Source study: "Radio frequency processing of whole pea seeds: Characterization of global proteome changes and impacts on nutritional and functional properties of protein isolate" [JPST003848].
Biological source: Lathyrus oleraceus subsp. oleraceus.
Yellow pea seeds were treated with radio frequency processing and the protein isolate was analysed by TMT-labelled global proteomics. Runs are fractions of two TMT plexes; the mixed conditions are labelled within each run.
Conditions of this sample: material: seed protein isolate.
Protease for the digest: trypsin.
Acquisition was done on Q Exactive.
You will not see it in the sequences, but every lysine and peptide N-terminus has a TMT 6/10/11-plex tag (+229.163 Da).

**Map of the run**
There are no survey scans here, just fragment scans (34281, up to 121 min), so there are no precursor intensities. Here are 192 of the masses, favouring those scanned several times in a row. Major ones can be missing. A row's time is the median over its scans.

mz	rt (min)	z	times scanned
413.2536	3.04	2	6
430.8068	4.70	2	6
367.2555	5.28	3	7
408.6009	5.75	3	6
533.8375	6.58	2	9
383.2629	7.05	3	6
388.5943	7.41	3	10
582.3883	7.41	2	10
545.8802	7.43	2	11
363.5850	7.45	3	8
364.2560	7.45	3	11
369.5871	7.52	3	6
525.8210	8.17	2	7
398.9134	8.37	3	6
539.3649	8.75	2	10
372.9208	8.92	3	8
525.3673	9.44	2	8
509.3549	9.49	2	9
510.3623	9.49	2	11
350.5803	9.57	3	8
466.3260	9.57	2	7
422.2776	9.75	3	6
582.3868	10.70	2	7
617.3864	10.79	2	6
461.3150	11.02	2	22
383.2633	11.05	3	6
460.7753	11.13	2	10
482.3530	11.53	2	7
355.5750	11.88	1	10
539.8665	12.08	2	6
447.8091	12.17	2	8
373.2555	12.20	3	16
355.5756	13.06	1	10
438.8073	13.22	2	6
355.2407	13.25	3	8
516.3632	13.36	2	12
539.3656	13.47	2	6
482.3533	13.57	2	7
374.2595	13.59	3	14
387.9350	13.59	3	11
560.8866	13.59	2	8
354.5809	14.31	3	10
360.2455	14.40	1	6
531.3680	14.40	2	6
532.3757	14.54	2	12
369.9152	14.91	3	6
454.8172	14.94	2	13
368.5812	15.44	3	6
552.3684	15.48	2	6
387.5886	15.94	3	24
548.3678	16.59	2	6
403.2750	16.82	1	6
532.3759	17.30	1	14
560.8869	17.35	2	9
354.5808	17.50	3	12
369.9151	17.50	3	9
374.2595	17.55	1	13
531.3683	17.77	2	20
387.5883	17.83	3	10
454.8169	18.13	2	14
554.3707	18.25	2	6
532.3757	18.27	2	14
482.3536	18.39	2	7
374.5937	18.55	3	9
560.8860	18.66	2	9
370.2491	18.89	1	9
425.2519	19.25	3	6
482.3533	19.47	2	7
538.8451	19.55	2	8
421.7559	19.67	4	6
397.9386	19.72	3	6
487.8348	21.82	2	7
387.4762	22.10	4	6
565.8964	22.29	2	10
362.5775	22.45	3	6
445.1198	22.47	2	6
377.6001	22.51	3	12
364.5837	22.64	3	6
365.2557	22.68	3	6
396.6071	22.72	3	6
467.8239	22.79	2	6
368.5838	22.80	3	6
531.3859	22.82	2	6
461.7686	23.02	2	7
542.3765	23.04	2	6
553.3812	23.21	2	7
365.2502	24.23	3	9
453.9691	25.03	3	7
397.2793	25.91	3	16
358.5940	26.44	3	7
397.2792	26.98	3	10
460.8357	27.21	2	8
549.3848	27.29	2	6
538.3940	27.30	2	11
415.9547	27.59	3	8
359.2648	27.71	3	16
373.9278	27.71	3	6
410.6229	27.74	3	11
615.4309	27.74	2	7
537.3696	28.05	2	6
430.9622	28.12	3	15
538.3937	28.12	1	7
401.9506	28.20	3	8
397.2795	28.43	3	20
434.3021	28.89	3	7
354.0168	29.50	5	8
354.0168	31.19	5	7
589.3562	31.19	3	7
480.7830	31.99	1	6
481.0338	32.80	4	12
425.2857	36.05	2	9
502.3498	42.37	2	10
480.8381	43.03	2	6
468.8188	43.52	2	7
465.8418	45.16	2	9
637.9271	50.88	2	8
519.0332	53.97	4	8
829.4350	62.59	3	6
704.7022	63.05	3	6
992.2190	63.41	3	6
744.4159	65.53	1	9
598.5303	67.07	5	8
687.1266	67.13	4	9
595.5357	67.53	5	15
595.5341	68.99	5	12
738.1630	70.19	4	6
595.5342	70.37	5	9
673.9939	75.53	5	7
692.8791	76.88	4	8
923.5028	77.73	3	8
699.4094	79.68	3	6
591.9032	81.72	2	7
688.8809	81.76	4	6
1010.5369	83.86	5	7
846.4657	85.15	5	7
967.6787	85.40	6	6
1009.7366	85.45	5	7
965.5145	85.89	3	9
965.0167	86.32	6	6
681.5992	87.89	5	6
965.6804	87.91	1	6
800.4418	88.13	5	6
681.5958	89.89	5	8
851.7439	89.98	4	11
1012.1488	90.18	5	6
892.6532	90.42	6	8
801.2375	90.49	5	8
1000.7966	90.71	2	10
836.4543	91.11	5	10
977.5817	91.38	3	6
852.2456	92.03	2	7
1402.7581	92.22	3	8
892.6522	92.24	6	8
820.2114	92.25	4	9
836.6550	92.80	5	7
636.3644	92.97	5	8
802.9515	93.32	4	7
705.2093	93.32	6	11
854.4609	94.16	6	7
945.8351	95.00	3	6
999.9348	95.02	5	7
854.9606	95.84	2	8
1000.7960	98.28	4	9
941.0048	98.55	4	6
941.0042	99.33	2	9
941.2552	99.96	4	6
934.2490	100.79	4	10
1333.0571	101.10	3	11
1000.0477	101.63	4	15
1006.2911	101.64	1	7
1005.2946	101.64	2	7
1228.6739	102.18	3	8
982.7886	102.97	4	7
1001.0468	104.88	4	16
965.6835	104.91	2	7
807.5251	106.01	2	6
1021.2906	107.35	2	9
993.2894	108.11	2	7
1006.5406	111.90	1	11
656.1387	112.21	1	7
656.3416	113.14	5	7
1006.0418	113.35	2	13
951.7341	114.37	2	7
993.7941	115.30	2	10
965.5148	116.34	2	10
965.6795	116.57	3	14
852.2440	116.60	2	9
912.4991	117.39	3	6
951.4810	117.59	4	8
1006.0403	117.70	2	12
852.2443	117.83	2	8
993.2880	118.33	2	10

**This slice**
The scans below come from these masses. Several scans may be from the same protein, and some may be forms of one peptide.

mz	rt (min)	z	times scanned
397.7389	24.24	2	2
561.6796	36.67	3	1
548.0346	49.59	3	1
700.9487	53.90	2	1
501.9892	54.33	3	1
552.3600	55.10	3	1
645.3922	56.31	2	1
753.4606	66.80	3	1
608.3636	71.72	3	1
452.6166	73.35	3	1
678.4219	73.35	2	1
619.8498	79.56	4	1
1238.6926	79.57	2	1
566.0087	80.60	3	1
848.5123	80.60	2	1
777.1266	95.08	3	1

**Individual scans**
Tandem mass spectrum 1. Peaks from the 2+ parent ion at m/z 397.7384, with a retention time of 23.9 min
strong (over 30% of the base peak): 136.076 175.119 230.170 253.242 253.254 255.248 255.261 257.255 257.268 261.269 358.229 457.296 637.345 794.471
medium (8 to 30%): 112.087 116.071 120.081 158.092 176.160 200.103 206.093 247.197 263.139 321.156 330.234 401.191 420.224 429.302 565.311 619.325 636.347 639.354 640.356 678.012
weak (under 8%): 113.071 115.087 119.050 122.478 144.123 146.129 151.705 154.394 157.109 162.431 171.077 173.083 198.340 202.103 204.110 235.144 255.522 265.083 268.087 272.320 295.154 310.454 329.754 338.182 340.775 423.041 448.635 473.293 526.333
Candidate sequences: no reliable match

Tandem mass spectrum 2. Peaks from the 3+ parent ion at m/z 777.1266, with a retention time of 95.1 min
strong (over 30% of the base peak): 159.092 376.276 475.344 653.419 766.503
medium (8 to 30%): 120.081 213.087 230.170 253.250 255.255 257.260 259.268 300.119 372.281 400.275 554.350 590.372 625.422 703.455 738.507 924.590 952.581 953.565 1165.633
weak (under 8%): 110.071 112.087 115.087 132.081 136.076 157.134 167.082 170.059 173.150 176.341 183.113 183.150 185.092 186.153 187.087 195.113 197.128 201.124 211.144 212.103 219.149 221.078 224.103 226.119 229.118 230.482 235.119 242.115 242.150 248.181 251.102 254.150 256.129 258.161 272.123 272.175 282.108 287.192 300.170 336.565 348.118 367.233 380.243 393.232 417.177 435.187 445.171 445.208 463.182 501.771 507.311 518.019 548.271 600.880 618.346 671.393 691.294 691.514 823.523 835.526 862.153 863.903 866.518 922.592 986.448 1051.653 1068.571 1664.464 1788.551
Candidate sequences:
1. GLPGVLWVLPDSYIDVK, confident, 99%
Source protein: Multiple organellar RNA editing factor 9 (KIW84_015578, A0A9D5BR69)
Identified fragments:
b_6: 766.503
imm(W): 159.092
b_5: 653.419
y_2: 475.344
y_1: 376.276
b_7: 952.581
y_3: 590.372
b_2: 400.275
a_5: 625.422
b_4: 554.350
intact tag: 230.170
y_8: 1165.633
internal-PDS: 300.119
y_4: 703.455
internal-PD: 213.087
a_2: 372.281
a_7: 924.590
a_6: 738.507
b_8: 1051.653
b_1: 287.192
internal-PDS-H2O: 282.108
internal-PD-CO: 185.092
imm(Y): 136.076
internal-PDSY: 463.182
y_5: 866.518
internal-PGV: 254.150
internal-ID: 229.118
internal-LW: 300.170
y_7: 1068.571
internal-ID-CO: 201.124
internal-SY: 251.102
internal-LP-CO: 183.150
internal-PDSYID: 691.294
internal-LPGV: 367.233
internal-LW-CO: 272.175
internal-LP: 211.144

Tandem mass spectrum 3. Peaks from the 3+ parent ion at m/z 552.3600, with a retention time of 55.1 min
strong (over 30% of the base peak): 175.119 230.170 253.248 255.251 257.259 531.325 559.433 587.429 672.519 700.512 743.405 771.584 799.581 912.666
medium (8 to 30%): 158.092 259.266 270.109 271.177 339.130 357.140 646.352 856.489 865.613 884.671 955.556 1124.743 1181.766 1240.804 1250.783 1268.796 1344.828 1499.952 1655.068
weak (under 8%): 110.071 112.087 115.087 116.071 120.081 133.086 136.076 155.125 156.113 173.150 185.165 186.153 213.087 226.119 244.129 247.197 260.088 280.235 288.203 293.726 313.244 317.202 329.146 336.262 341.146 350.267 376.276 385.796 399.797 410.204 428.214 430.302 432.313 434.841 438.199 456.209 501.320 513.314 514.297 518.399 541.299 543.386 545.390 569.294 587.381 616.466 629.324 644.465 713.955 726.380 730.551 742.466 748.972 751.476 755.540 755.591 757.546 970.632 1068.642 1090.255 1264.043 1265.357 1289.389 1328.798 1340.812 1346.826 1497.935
Candidate sequences:
1. KLVLPDGSVLR, confident, 99%
Source protein: galactinol--sucrose galactosyltransferase (KIW84_062841, A0A9D5A611)
Identified fragments:
y_5: 531.325
b_3: 799.581
b_2: 700.512
a_2: 672.519
a_3: 771.584
b_1: 587.429
b_4: 912.666
intact tag: 230.170
y_7: 743.405
y_1: 175.119
a_1: 559.433
b_6: 1124.743
p: 1655.068
b_7: 1181.766
b_8: 1268.796
b_8-H2O: 1250.783
a_4: 884.671
y_8: 856.489
a_8: 1240.804
y_2-NH3: 271.177
y_6: 646.352
y_1-NH3: 158.092
y_9: 955.556
internal-PDGS: 357.140
internal-PDG: 270.109
internal-PD: 213.087
internal-GSV-H2O: 226.119
y_10: 1068.642
internal-GSV: 244.129
y_2: 288.203
y_6-NH3: 629.324
y_7-NH3: 726.380
internal-PDGSVL: 569.294
internal-PDGSV: 456.209
imm(R-NH3): 112.087
internal-DGS: 260.088
y_5-H2O: 513.314
y_5-NH3: 514.297

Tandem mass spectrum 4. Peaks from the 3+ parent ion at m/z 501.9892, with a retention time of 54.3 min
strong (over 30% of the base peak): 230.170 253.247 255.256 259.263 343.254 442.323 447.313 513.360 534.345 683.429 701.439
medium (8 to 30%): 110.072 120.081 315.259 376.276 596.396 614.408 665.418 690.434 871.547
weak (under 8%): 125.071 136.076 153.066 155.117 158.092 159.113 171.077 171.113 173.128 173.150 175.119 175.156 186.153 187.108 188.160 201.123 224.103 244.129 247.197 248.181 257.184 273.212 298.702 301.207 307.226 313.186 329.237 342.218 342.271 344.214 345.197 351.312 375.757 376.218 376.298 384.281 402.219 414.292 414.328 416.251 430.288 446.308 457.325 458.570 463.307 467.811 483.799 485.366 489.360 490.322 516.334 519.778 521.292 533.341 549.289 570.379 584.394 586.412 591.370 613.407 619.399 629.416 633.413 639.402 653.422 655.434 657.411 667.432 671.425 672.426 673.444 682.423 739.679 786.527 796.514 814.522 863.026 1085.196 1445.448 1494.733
Candidate sequences: no reliable match

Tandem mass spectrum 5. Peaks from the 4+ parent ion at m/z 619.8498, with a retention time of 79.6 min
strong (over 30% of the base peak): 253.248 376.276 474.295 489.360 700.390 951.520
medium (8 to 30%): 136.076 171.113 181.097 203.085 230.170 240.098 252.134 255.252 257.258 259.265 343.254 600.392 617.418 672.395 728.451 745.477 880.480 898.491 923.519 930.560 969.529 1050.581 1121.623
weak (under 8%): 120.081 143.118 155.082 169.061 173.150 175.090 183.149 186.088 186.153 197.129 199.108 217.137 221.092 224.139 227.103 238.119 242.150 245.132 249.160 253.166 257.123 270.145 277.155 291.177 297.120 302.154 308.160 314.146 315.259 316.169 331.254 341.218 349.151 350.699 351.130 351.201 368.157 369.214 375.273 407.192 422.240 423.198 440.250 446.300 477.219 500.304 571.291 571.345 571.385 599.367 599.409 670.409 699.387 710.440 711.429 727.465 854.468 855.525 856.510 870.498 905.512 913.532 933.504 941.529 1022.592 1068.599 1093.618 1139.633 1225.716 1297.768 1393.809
Candidate sequences:
1. LMPEPTAVAMLYGQQQLK, confident, 99%
Source protein: Heat shock 70 kDa protein 8 (KIW84_065475, A0A9D5A9T4)
Identified fragments:
b_4: 700.390
y_1: 376.276
b_2: 474.295
y_2: 489.360
b_7-H2O: 951.520
intact tag: 230.170
b_6-H2O: 880.480
b_7: 969.529
b_1: 343.254
y_3: 617.418
imm(Y): 136.076
internal-PT-H2O: 181.097
b_8-H2O: 1050.581
b_6: 898.491
a_4: 672.395
b_9-H2O: 1121.623
y_6: 930.560
y_4-NH3: 728.451
y_4: 745.477
internal-AV: 171.113
y_3-NH3: 600.392
internal-PTA-H2O: 252.134
internal-AM: 203.085
y_4-H2O: 727.465
a_1: 315.259
internal-GQ: 186.088
internal-YGQ: 349.151
internal-LY-CO: 249.160
a_2: 446.300
internal-PT: 199.108
b_8: 1068.599
internal-ML-CO: 217.137
y_3-H2O: 599.409
internal-PE: 227.103
y_7: 1093.618
internal-QL: 242.150
internal-AM-CO: 175.090
internal-PTA: 270.145
internal-AML: 316.169
a_7: 941.529
y_6-NH3: 913.532
internal-PTAVA: 440.250
b_3: 571.345
b_9: 1139.633
internal-QQ: 257.123
internal-YG: 221.092
internal-ML: 245.132
internal-VAM: 302.154
internal-AV-CO: 143.118
internal-LY: 277.155
internal-GQQ: 314.146
y_5-NH3: 856.510
internal-PTAV: 369.214
a_6: 870.498
internal-PTAVAM: 571.291

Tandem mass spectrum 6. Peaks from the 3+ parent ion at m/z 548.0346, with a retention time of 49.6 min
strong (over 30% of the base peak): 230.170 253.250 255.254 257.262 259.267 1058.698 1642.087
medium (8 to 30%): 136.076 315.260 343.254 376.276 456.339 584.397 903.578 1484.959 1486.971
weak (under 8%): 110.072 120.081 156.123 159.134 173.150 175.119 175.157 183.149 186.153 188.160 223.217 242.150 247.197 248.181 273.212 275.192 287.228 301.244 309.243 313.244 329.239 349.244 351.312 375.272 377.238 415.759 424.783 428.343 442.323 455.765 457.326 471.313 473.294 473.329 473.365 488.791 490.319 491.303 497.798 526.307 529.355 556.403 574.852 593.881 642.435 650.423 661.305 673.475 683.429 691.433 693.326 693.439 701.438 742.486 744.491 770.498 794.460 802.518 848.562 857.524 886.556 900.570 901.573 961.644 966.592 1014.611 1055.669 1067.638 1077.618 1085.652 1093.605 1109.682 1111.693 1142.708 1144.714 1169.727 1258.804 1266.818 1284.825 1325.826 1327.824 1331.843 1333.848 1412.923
Candidate sequences:
1. LLQPIKDK, confident, 99%
Source protein: L-ascorbate peroxidase (KIW84_052616, A0A9D4WQH1)
Identified fragments:
intact tag: 230.170
y_5: 1058.698
p: 1642.087
y_1: 376.276
b_1: 343.254
b_3: 584.397
b_2: 456.339
a_1: 315.260
b_7: 1266.818
y_6-NH3: 1169.727
y_2: 491.303
a_3: 556.403
y_3: 848.562
y_6++: 593.881
a_2: 428.343
y_7++: 650.423
y_3++: 424.783
y_4: 961.644
y_2-H2O: 473.294

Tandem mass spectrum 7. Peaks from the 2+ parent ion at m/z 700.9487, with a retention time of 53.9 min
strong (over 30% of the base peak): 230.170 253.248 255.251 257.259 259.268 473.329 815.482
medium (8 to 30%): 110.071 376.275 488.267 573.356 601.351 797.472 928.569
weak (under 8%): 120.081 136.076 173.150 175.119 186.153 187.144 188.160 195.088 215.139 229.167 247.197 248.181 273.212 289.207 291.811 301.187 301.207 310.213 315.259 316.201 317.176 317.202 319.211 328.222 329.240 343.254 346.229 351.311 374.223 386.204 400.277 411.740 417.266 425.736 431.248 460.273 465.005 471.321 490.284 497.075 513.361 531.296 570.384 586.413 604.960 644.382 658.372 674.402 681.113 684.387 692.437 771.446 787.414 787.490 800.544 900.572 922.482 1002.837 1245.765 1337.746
Candidate sequences:
1. SGNITLLPK, confident, 99%
Source protein: galactinol--sucrose galactosyltransferase (KIW84_062841, A0A9D5A611)
Identified fragments:
y_2: 473.329
intact tag: 230.170
b_6: 815.482
b_3: 488.267
b_7: 928.569
b_4: 601.351
y_1: 376.275
a_4: 573.356
b_6-H2O: 797.472
b_5-H2O: 684.387
y_3: 586.413
b_1: 317.202
a_3: 460.273
y_5: 800.544
a_6: 787.490
a_1: 289.207
b_2: 374.223
a_7: 900.572
p-NH3++: 692.437
a_2: 346.229
internal-ITL: 328.222
internal-ITL-H2O: 310.213
internal-GNIT: 386.204

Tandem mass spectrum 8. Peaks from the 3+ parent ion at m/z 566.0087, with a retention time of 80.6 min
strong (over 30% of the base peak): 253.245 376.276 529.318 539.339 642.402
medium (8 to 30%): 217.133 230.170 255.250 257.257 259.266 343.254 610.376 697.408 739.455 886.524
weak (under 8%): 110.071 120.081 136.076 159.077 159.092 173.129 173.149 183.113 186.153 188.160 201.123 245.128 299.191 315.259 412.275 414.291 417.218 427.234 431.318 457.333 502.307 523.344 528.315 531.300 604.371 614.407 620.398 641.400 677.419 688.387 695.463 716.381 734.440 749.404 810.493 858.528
Candidate sequences:
1. IADIPFLSAYK, confident, 99%
Source protein: Calnexin homolog (KIW84_071049, A0A9D4ZT44)
Identified fragments:
b_3: 529.318
b_4: 642.402
y_1: 376.276
y_2: 539.339
intact tag: 230.170
y_4: 697.408
b_6: 886.524
y_3: 610.376
internal-PF-CO: 217.133
b_5: 739.455
b_1: 343.254
imm(Y): 136.076
a_6: 858.528
b_2: 414.291
a_1: 315.259
internal-PF: 245.128
a_4: 614.407
y_5: 810.493
imm(F): 120.081
internal-LS-H2O: 183.113
internal-LS: 201.123
internal-SA: 159.077
internal-LS-CO: 173.129

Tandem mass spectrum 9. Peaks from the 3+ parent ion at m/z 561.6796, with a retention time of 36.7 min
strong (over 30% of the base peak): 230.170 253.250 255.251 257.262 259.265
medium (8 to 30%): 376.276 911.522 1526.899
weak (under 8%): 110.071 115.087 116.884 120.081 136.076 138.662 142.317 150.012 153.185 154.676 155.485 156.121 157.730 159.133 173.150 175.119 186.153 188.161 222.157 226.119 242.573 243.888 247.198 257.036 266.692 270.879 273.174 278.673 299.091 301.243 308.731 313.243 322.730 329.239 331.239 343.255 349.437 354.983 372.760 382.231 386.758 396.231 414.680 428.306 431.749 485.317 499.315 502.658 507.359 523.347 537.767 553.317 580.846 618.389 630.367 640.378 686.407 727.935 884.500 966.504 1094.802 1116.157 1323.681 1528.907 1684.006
Candidate sequences:
1. GKQPQYFK, probable, 90%
Source protein: Signal peptide peptidase (KIW84_060967, A0A9D4W4C7)
Identified fragments:
intact tag: 230.170
y_1: 376.276
y_5: 911.522
y_2: 523.347
b_3++: 386.758
y_3: 686.407
b_5++: 499.315
imm(Y): 136.076
b_6++: 580.846
b_2++: 322.730
imm(F): 120.081

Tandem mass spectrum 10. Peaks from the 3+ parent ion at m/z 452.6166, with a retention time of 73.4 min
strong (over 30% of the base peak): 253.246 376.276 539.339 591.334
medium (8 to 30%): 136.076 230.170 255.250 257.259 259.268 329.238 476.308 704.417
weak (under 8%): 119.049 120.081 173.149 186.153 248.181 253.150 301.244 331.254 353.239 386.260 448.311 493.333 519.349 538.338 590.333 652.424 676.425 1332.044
Candidate sequences:
1. VFDLLYK, confident, 99%
Source protein: Calnexin homolog (KIW84_071049, A0A9D4ZT44)
Identified fragments:
b_3: 591.334
y_2: 539.339
y_1: 376.276
intact tag: 230.170
imm(Y): 136.076
b_1: 329.238
b_4: 704.417
b_2: 476.308
a_1: 301.244
a_4: 676.425
y_3: 652.424
imm(F): 120.081
a_2: 448.311

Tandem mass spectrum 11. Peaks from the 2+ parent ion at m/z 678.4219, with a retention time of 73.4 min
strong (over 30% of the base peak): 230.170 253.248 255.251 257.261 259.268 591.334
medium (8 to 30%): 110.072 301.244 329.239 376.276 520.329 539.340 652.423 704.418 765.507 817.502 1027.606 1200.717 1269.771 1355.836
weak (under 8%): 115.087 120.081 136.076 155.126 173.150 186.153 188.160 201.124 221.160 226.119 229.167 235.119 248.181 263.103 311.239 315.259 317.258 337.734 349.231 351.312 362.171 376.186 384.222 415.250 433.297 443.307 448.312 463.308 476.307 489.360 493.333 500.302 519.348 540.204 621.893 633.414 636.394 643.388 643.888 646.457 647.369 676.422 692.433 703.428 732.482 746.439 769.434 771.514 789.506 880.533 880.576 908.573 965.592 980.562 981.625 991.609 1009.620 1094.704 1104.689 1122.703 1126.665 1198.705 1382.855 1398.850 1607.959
Same neutral mass as scan 10, in a different charge state and at about the same time. Recurring here: scan 10's b_1, b_2, b_3, b_4, y_1, y_2 and y_3.
Candidate sequences:
1. VFDLLYK, confident, 99%
Source protein: Calnexin homolog (KIW84_071049, A0A9D4ZT44)
Identified fragments:
intact tag: 230.170
b_3: 591.334
y_1: 376.276
b_4: 704.418
y_2: 539.340
p: 1355.836
a_1: 301.244
b_1: 329.239
y_4: 765.507
b_5: 817.502
y_6: 1027.606
y_3: 652.423
imm(Y): 136.076
b_2: 476.307
imm(F): 120.081
y_5: 880.533
internal-FDL: 376.186
a_5: 789.506
a_4: 676.422
b_6: 980.562
a_2: 448.312

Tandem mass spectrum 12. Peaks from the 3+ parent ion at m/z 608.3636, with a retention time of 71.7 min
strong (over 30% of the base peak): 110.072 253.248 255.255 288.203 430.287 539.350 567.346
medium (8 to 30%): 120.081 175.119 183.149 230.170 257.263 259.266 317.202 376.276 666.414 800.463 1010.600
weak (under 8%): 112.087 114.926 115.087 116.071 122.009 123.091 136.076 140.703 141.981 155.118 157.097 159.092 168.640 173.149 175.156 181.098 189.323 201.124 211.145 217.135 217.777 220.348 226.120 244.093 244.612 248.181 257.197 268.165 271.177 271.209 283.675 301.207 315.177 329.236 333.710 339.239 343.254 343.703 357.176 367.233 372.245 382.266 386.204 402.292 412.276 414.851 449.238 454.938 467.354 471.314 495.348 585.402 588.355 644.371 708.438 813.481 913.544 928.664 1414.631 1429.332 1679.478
Candidate sequences:
1. SIHVFPIGVLQDLR, confident, 99%
Source protein: galactinol--sucrose galactosyltransferase (KIW84_062841, A0A9D5A611)
Identified fragments:
b_3: 567.346
b_2: 430.287
y_2: 288.203
imm(H): 110.072
a_3: 539.350
intact tag: 230.170
imm(F): 120.081
y_7: 800.463
b_1: 317.202
y_9: 1010.600
internal-PI-CO: 183.149
y_1: 175.119
b_4: 666.414
a_2: 402.292
y_8: 913.544
internal-PIG: 268.165
b_4++: 333.710
y_5: 644.371
b_2-H2O: 412.276
internal-LQD: 357.176
internal-PIGV: 367.233
y_3-NH3: 386.204
internal-PI: 211.145
b_5: 813.481
imm(R-NH3): 112.087
internal-GV: 157.097
internal-QD: 244.093
y_2-NH3: 271.177

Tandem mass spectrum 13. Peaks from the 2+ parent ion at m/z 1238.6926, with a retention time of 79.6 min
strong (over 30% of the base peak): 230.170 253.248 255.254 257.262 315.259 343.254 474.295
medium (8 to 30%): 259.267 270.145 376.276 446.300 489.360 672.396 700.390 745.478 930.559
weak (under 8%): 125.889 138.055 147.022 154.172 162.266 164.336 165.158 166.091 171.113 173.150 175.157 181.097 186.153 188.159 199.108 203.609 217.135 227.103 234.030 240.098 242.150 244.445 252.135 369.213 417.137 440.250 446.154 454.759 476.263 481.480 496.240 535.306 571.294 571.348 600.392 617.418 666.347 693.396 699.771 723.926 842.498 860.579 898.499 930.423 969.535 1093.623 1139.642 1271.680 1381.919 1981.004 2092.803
The same neutral mass as scan 5, in a different charge state and at about the same time. Recurring here: scan 5's b_7, b_9, y_1, y_2, y_3, y_4, y_6 and y_7.
Candidate sequences:
1. LMPEPTAVAMLYGQQQLK, confident, 99%
Source protein: Heat shock 70 kDa protein 8 (KIW84_065475, A0A9D5A9T4)
Identified fragments:
b_1: 343.254
intact tag: 230.170
b_2: 474.295
a_1: 315.259
y_1: 376.276
b_4: 700.390
y_2: 489.360
y_6: 930.559
a_2: 446.300
a_4: 672.396
y_4: 745.478
internal-PTA: 270.145
y_7: 1093.623
internal-PTAV: 369.213
internal-PTA-H2O: 252.135
b_7: 969.535
y_3: 617.418
internal-PTAVA: 440.250
b_9: 1139.642
internal-PEPTA: 496.240
b_6: 898.499
y_3-NH3: 600.392
internal-PTAVAM: 571.294
b_3: 571.348
internal-AVA: 242.150

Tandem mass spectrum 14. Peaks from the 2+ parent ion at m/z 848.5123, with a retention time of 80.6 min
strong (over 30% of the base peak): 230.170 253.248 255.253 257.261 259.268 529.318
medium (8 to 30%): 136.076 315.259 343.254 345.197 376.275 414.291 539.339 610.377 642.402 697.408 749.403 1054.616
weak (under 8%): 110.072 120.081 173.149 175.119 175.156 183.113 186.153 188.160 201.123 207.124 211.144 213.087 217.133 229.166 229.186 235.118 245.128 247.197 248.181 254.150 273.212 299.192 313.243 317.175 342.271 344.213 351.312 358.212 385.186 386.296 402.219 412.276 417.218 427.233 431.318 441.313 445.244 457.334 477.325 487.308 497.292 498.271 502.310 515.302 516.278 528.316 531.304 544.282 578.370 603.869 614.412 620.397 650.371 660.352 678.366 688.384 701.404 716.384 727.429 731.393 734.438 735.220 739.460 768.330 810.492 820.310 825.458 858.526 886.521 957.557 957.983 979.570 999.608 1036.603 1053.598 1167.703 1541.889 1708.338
Same neutral mass as scan 8, at another charge and at about the same time. The peaks in common include scan 8's b_4, b_5, b_6, y_1, y_2, y_3, y_4 and y_5.
Candidate sequences:
1. IADIPFLSAYK, confident, 99%
Source protein: Calnexin homolog (KIW84_071049, A0A9D4ZT44)
Identified fragments:
b_3: 529.318
intact tag: 230.170
y_1: 376.275
y_7: 1054.616
b_1: 343.254
b_4: 642.402
a_1: 315.259
y_2: 539.339
y_4: 697.408
b_2: 414.291
y_3: 610.377
imm(Y): 136.076
imm(F): 120.081
y_5: 810.492
a_4: 614.412
b_6: 886.521
internal-IPF: 358.212
y_8: 1167.703
b_7: 999.608
a_6: 858.526
y_6: 957.557
b_5: 739.460
y_7-H2O: 1036.603
internal-PFLS: 445.244
a_2: 386.296
internal-PFLSA: 516.278

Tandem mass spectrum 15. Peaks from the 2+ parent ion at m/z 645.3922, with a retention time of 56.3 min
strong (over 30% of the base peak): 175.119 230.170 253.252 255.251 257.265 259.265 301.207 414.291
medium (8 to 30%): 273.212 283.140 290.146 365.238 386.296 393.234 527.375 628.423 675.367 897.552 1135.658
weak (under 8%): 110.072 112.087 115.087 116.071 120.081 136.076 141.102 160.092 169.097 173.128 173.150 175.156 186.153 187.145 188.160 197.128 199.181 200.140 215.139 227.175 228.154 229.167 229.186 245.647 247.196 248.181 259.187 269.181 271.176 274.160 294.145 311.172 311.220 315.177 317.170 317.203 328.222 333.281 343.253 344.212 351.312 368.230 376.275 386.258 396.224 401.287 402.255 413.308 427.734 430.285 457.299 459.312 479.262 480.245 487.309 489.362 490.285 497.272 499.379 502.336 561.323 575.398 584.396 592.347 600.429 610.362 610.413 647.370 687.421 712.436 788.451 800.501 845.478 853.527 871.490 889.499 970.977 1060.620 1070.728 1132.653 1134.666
Candidate sequences:
1. YPANITLLR, probable, 90%
Source protein: Phytochrome-associated serine/threonine-protein phosphatase (FYPP, Q8LSN3)
Identified fragments:
intact tag: 230.170
y_1: 175.119
y_8: 897.552
b_4: 675.367
b_1: 393.234
y_6++: 365.238
b_3: 561.323
y_2-NH3: 271.176
imm(R-NH3): 112.087
y_7: 800.501
b_5: 788.451
b_6: 889.499
b_6-H2O: 871.490
imm(Y): 136.076
a_4: 647.370
y_4: 502.336
y_6-NH3: 712.436
y_3: 401.287
b_2: 490.285

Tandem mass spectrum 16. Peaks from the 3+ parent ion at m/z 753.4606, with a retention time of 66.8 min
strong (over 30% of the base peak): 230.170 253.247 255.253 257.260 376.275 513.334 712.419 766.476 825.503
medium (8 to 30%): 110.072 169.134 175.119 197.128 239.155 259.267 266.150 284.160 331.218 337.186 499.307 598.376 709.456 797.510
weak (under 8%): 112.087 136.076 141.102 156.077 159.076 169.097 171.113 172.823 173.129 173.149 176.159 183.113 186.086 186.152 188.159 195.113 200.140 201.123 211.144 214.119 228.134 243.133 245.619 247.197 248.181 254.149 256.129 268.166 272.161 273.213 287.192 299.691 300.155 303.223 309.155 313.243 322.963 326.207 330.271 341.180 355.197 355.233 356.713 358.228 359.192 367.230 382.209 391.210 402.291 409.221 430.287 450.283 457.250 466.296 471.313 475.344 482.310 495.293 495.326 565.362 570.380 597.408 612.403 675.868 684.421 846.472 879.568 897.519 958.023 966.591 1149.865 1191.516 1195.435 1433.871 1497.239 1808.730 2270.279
Candidate sequences:
1. TPAVNIPVSAISIGPVHK, confident, 99%
Source protein: Eukaryotic translation initiation factor 5B (KIW84_065224, A0A9D4WGF9)
Identified fragments:
b_5: 712.419
b_6: 825.503
y_2: 513.334
intact tag: 230.170
y_1: 376.275
y_5: 766.476
b_4: 598.376
b_3: 499.307
b_1: 331.218
internal-PVS-H2O: 266.150
internal-PV-CO: 169.134
a_6: 797.510
imm(H): 110.072
y_4: 709.456
internal-PV: 197.128
internal-PVS: 284.160
y_3: 612.403
a_1: 303.223
y_7: 966.591
a_4: 570.380
internal-PAVN: 382.209
a_3: 471.313
internal-PA: 169.097
y_4++: 355.233
internal-IS-H2O: 183.113
internal-PAVNI: 495.293
internal-PAV: 268.166
a_5: 684.421
internal-IS: 201.123
internal-PVSA: 355.197
y_6: 879.568
internal-SA: 159.076
y_12: 1433.871
internal-SAI: 272.161
internal-GPV: 254.149
internal-VN: 214.119
internal-IP: 211.144
internal-SAIS: 359.192
internal-NI-CO: 200.140
internal-GPVH: 391.210
internal-IS-CO: 173.129
y_2-H2O: 495.326
internal-PA-CO: 141.102
internal-AV: 171.113
internal-NI: 228.134

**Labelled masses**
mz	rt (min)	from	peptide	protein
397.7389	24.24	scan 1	unlabelled	-
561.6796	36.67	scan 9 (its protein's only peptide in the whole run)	GKQPQYFK	Signal peptide peptidase (A0A9D4W4C7) (rests on one peptide)
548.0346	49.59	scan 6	LLQPIKDK	L-ascorbate peroxidase (A0A9D4WQH1)
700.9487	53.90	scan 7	SGNITLLPK	galactinol--sucrose galactosyltransferase (A0A9D5A611)
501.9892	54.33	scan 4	unlabelled	-
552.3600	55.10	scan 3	KLVLPDGSVLR	galactinol--sucrose galactosyltransferase (A0A9D5A611)
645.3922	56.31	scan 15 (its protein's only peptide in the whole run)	YPANITLLR	FYPP (rests on one peptide)
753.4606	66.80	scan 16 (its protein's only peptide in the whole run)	TPAVNIPVSAISIGPVHK	Eukaryotic translation initiation factor 5B (A0A9D4WGF9) (rests on one peptide)
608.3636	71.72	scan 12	SIHVFPIGVLQDLR	galactinol--sucrose galactosyltransferase (A0A9D5A611)
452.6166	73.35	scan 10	VFDLLYK	Calnexin homolog (A0A9D4ZT44)
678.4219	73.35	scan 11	VFDLLYK	Calnexin homolog (A0A9D4ZT44)
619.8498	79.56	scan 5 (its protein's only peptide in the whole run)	LMPEPTAVAMLYGQQQLK	Heat shock 70 kDa protein 8 (A0A9D5A9T4) (rests on one peptide)
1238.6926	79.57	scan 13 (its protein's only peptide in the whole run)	LMPEPTAVAMLYGQQQLK	Heat shock 70 kDa protein 8 (A0A9D5A9T4) (rests on one peptide)
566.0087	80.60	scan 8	IADIPFLSAYK	Calnexin homolog (A0A9D4ZT44)
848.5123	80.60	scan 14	IADIPFLSAYK	Calnexin homolog (A0A9D4ZT44)
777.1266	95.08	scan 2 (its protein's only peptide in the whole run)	GLPGVLWVLPDSYIDVK	Multiple organellar RNA editing factor 9 (A0A9D5BR69) (rests on one peptide)

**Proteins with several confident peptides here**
- Scans 3, 7 and 12: 3 peptides of galactinol--sucrose galactosyltransferase (KIW84_062841, A0A9D5A611). These scans cover residues 85-98, 546-556 and 650-658 of its 776 residues.
- Scans 8, 10, 11 and 14: 2 peptides of Calnexin homolog (KIW84_071049, A0A9D4ZT44). These scans cover residues 437-454 of its 539 residues.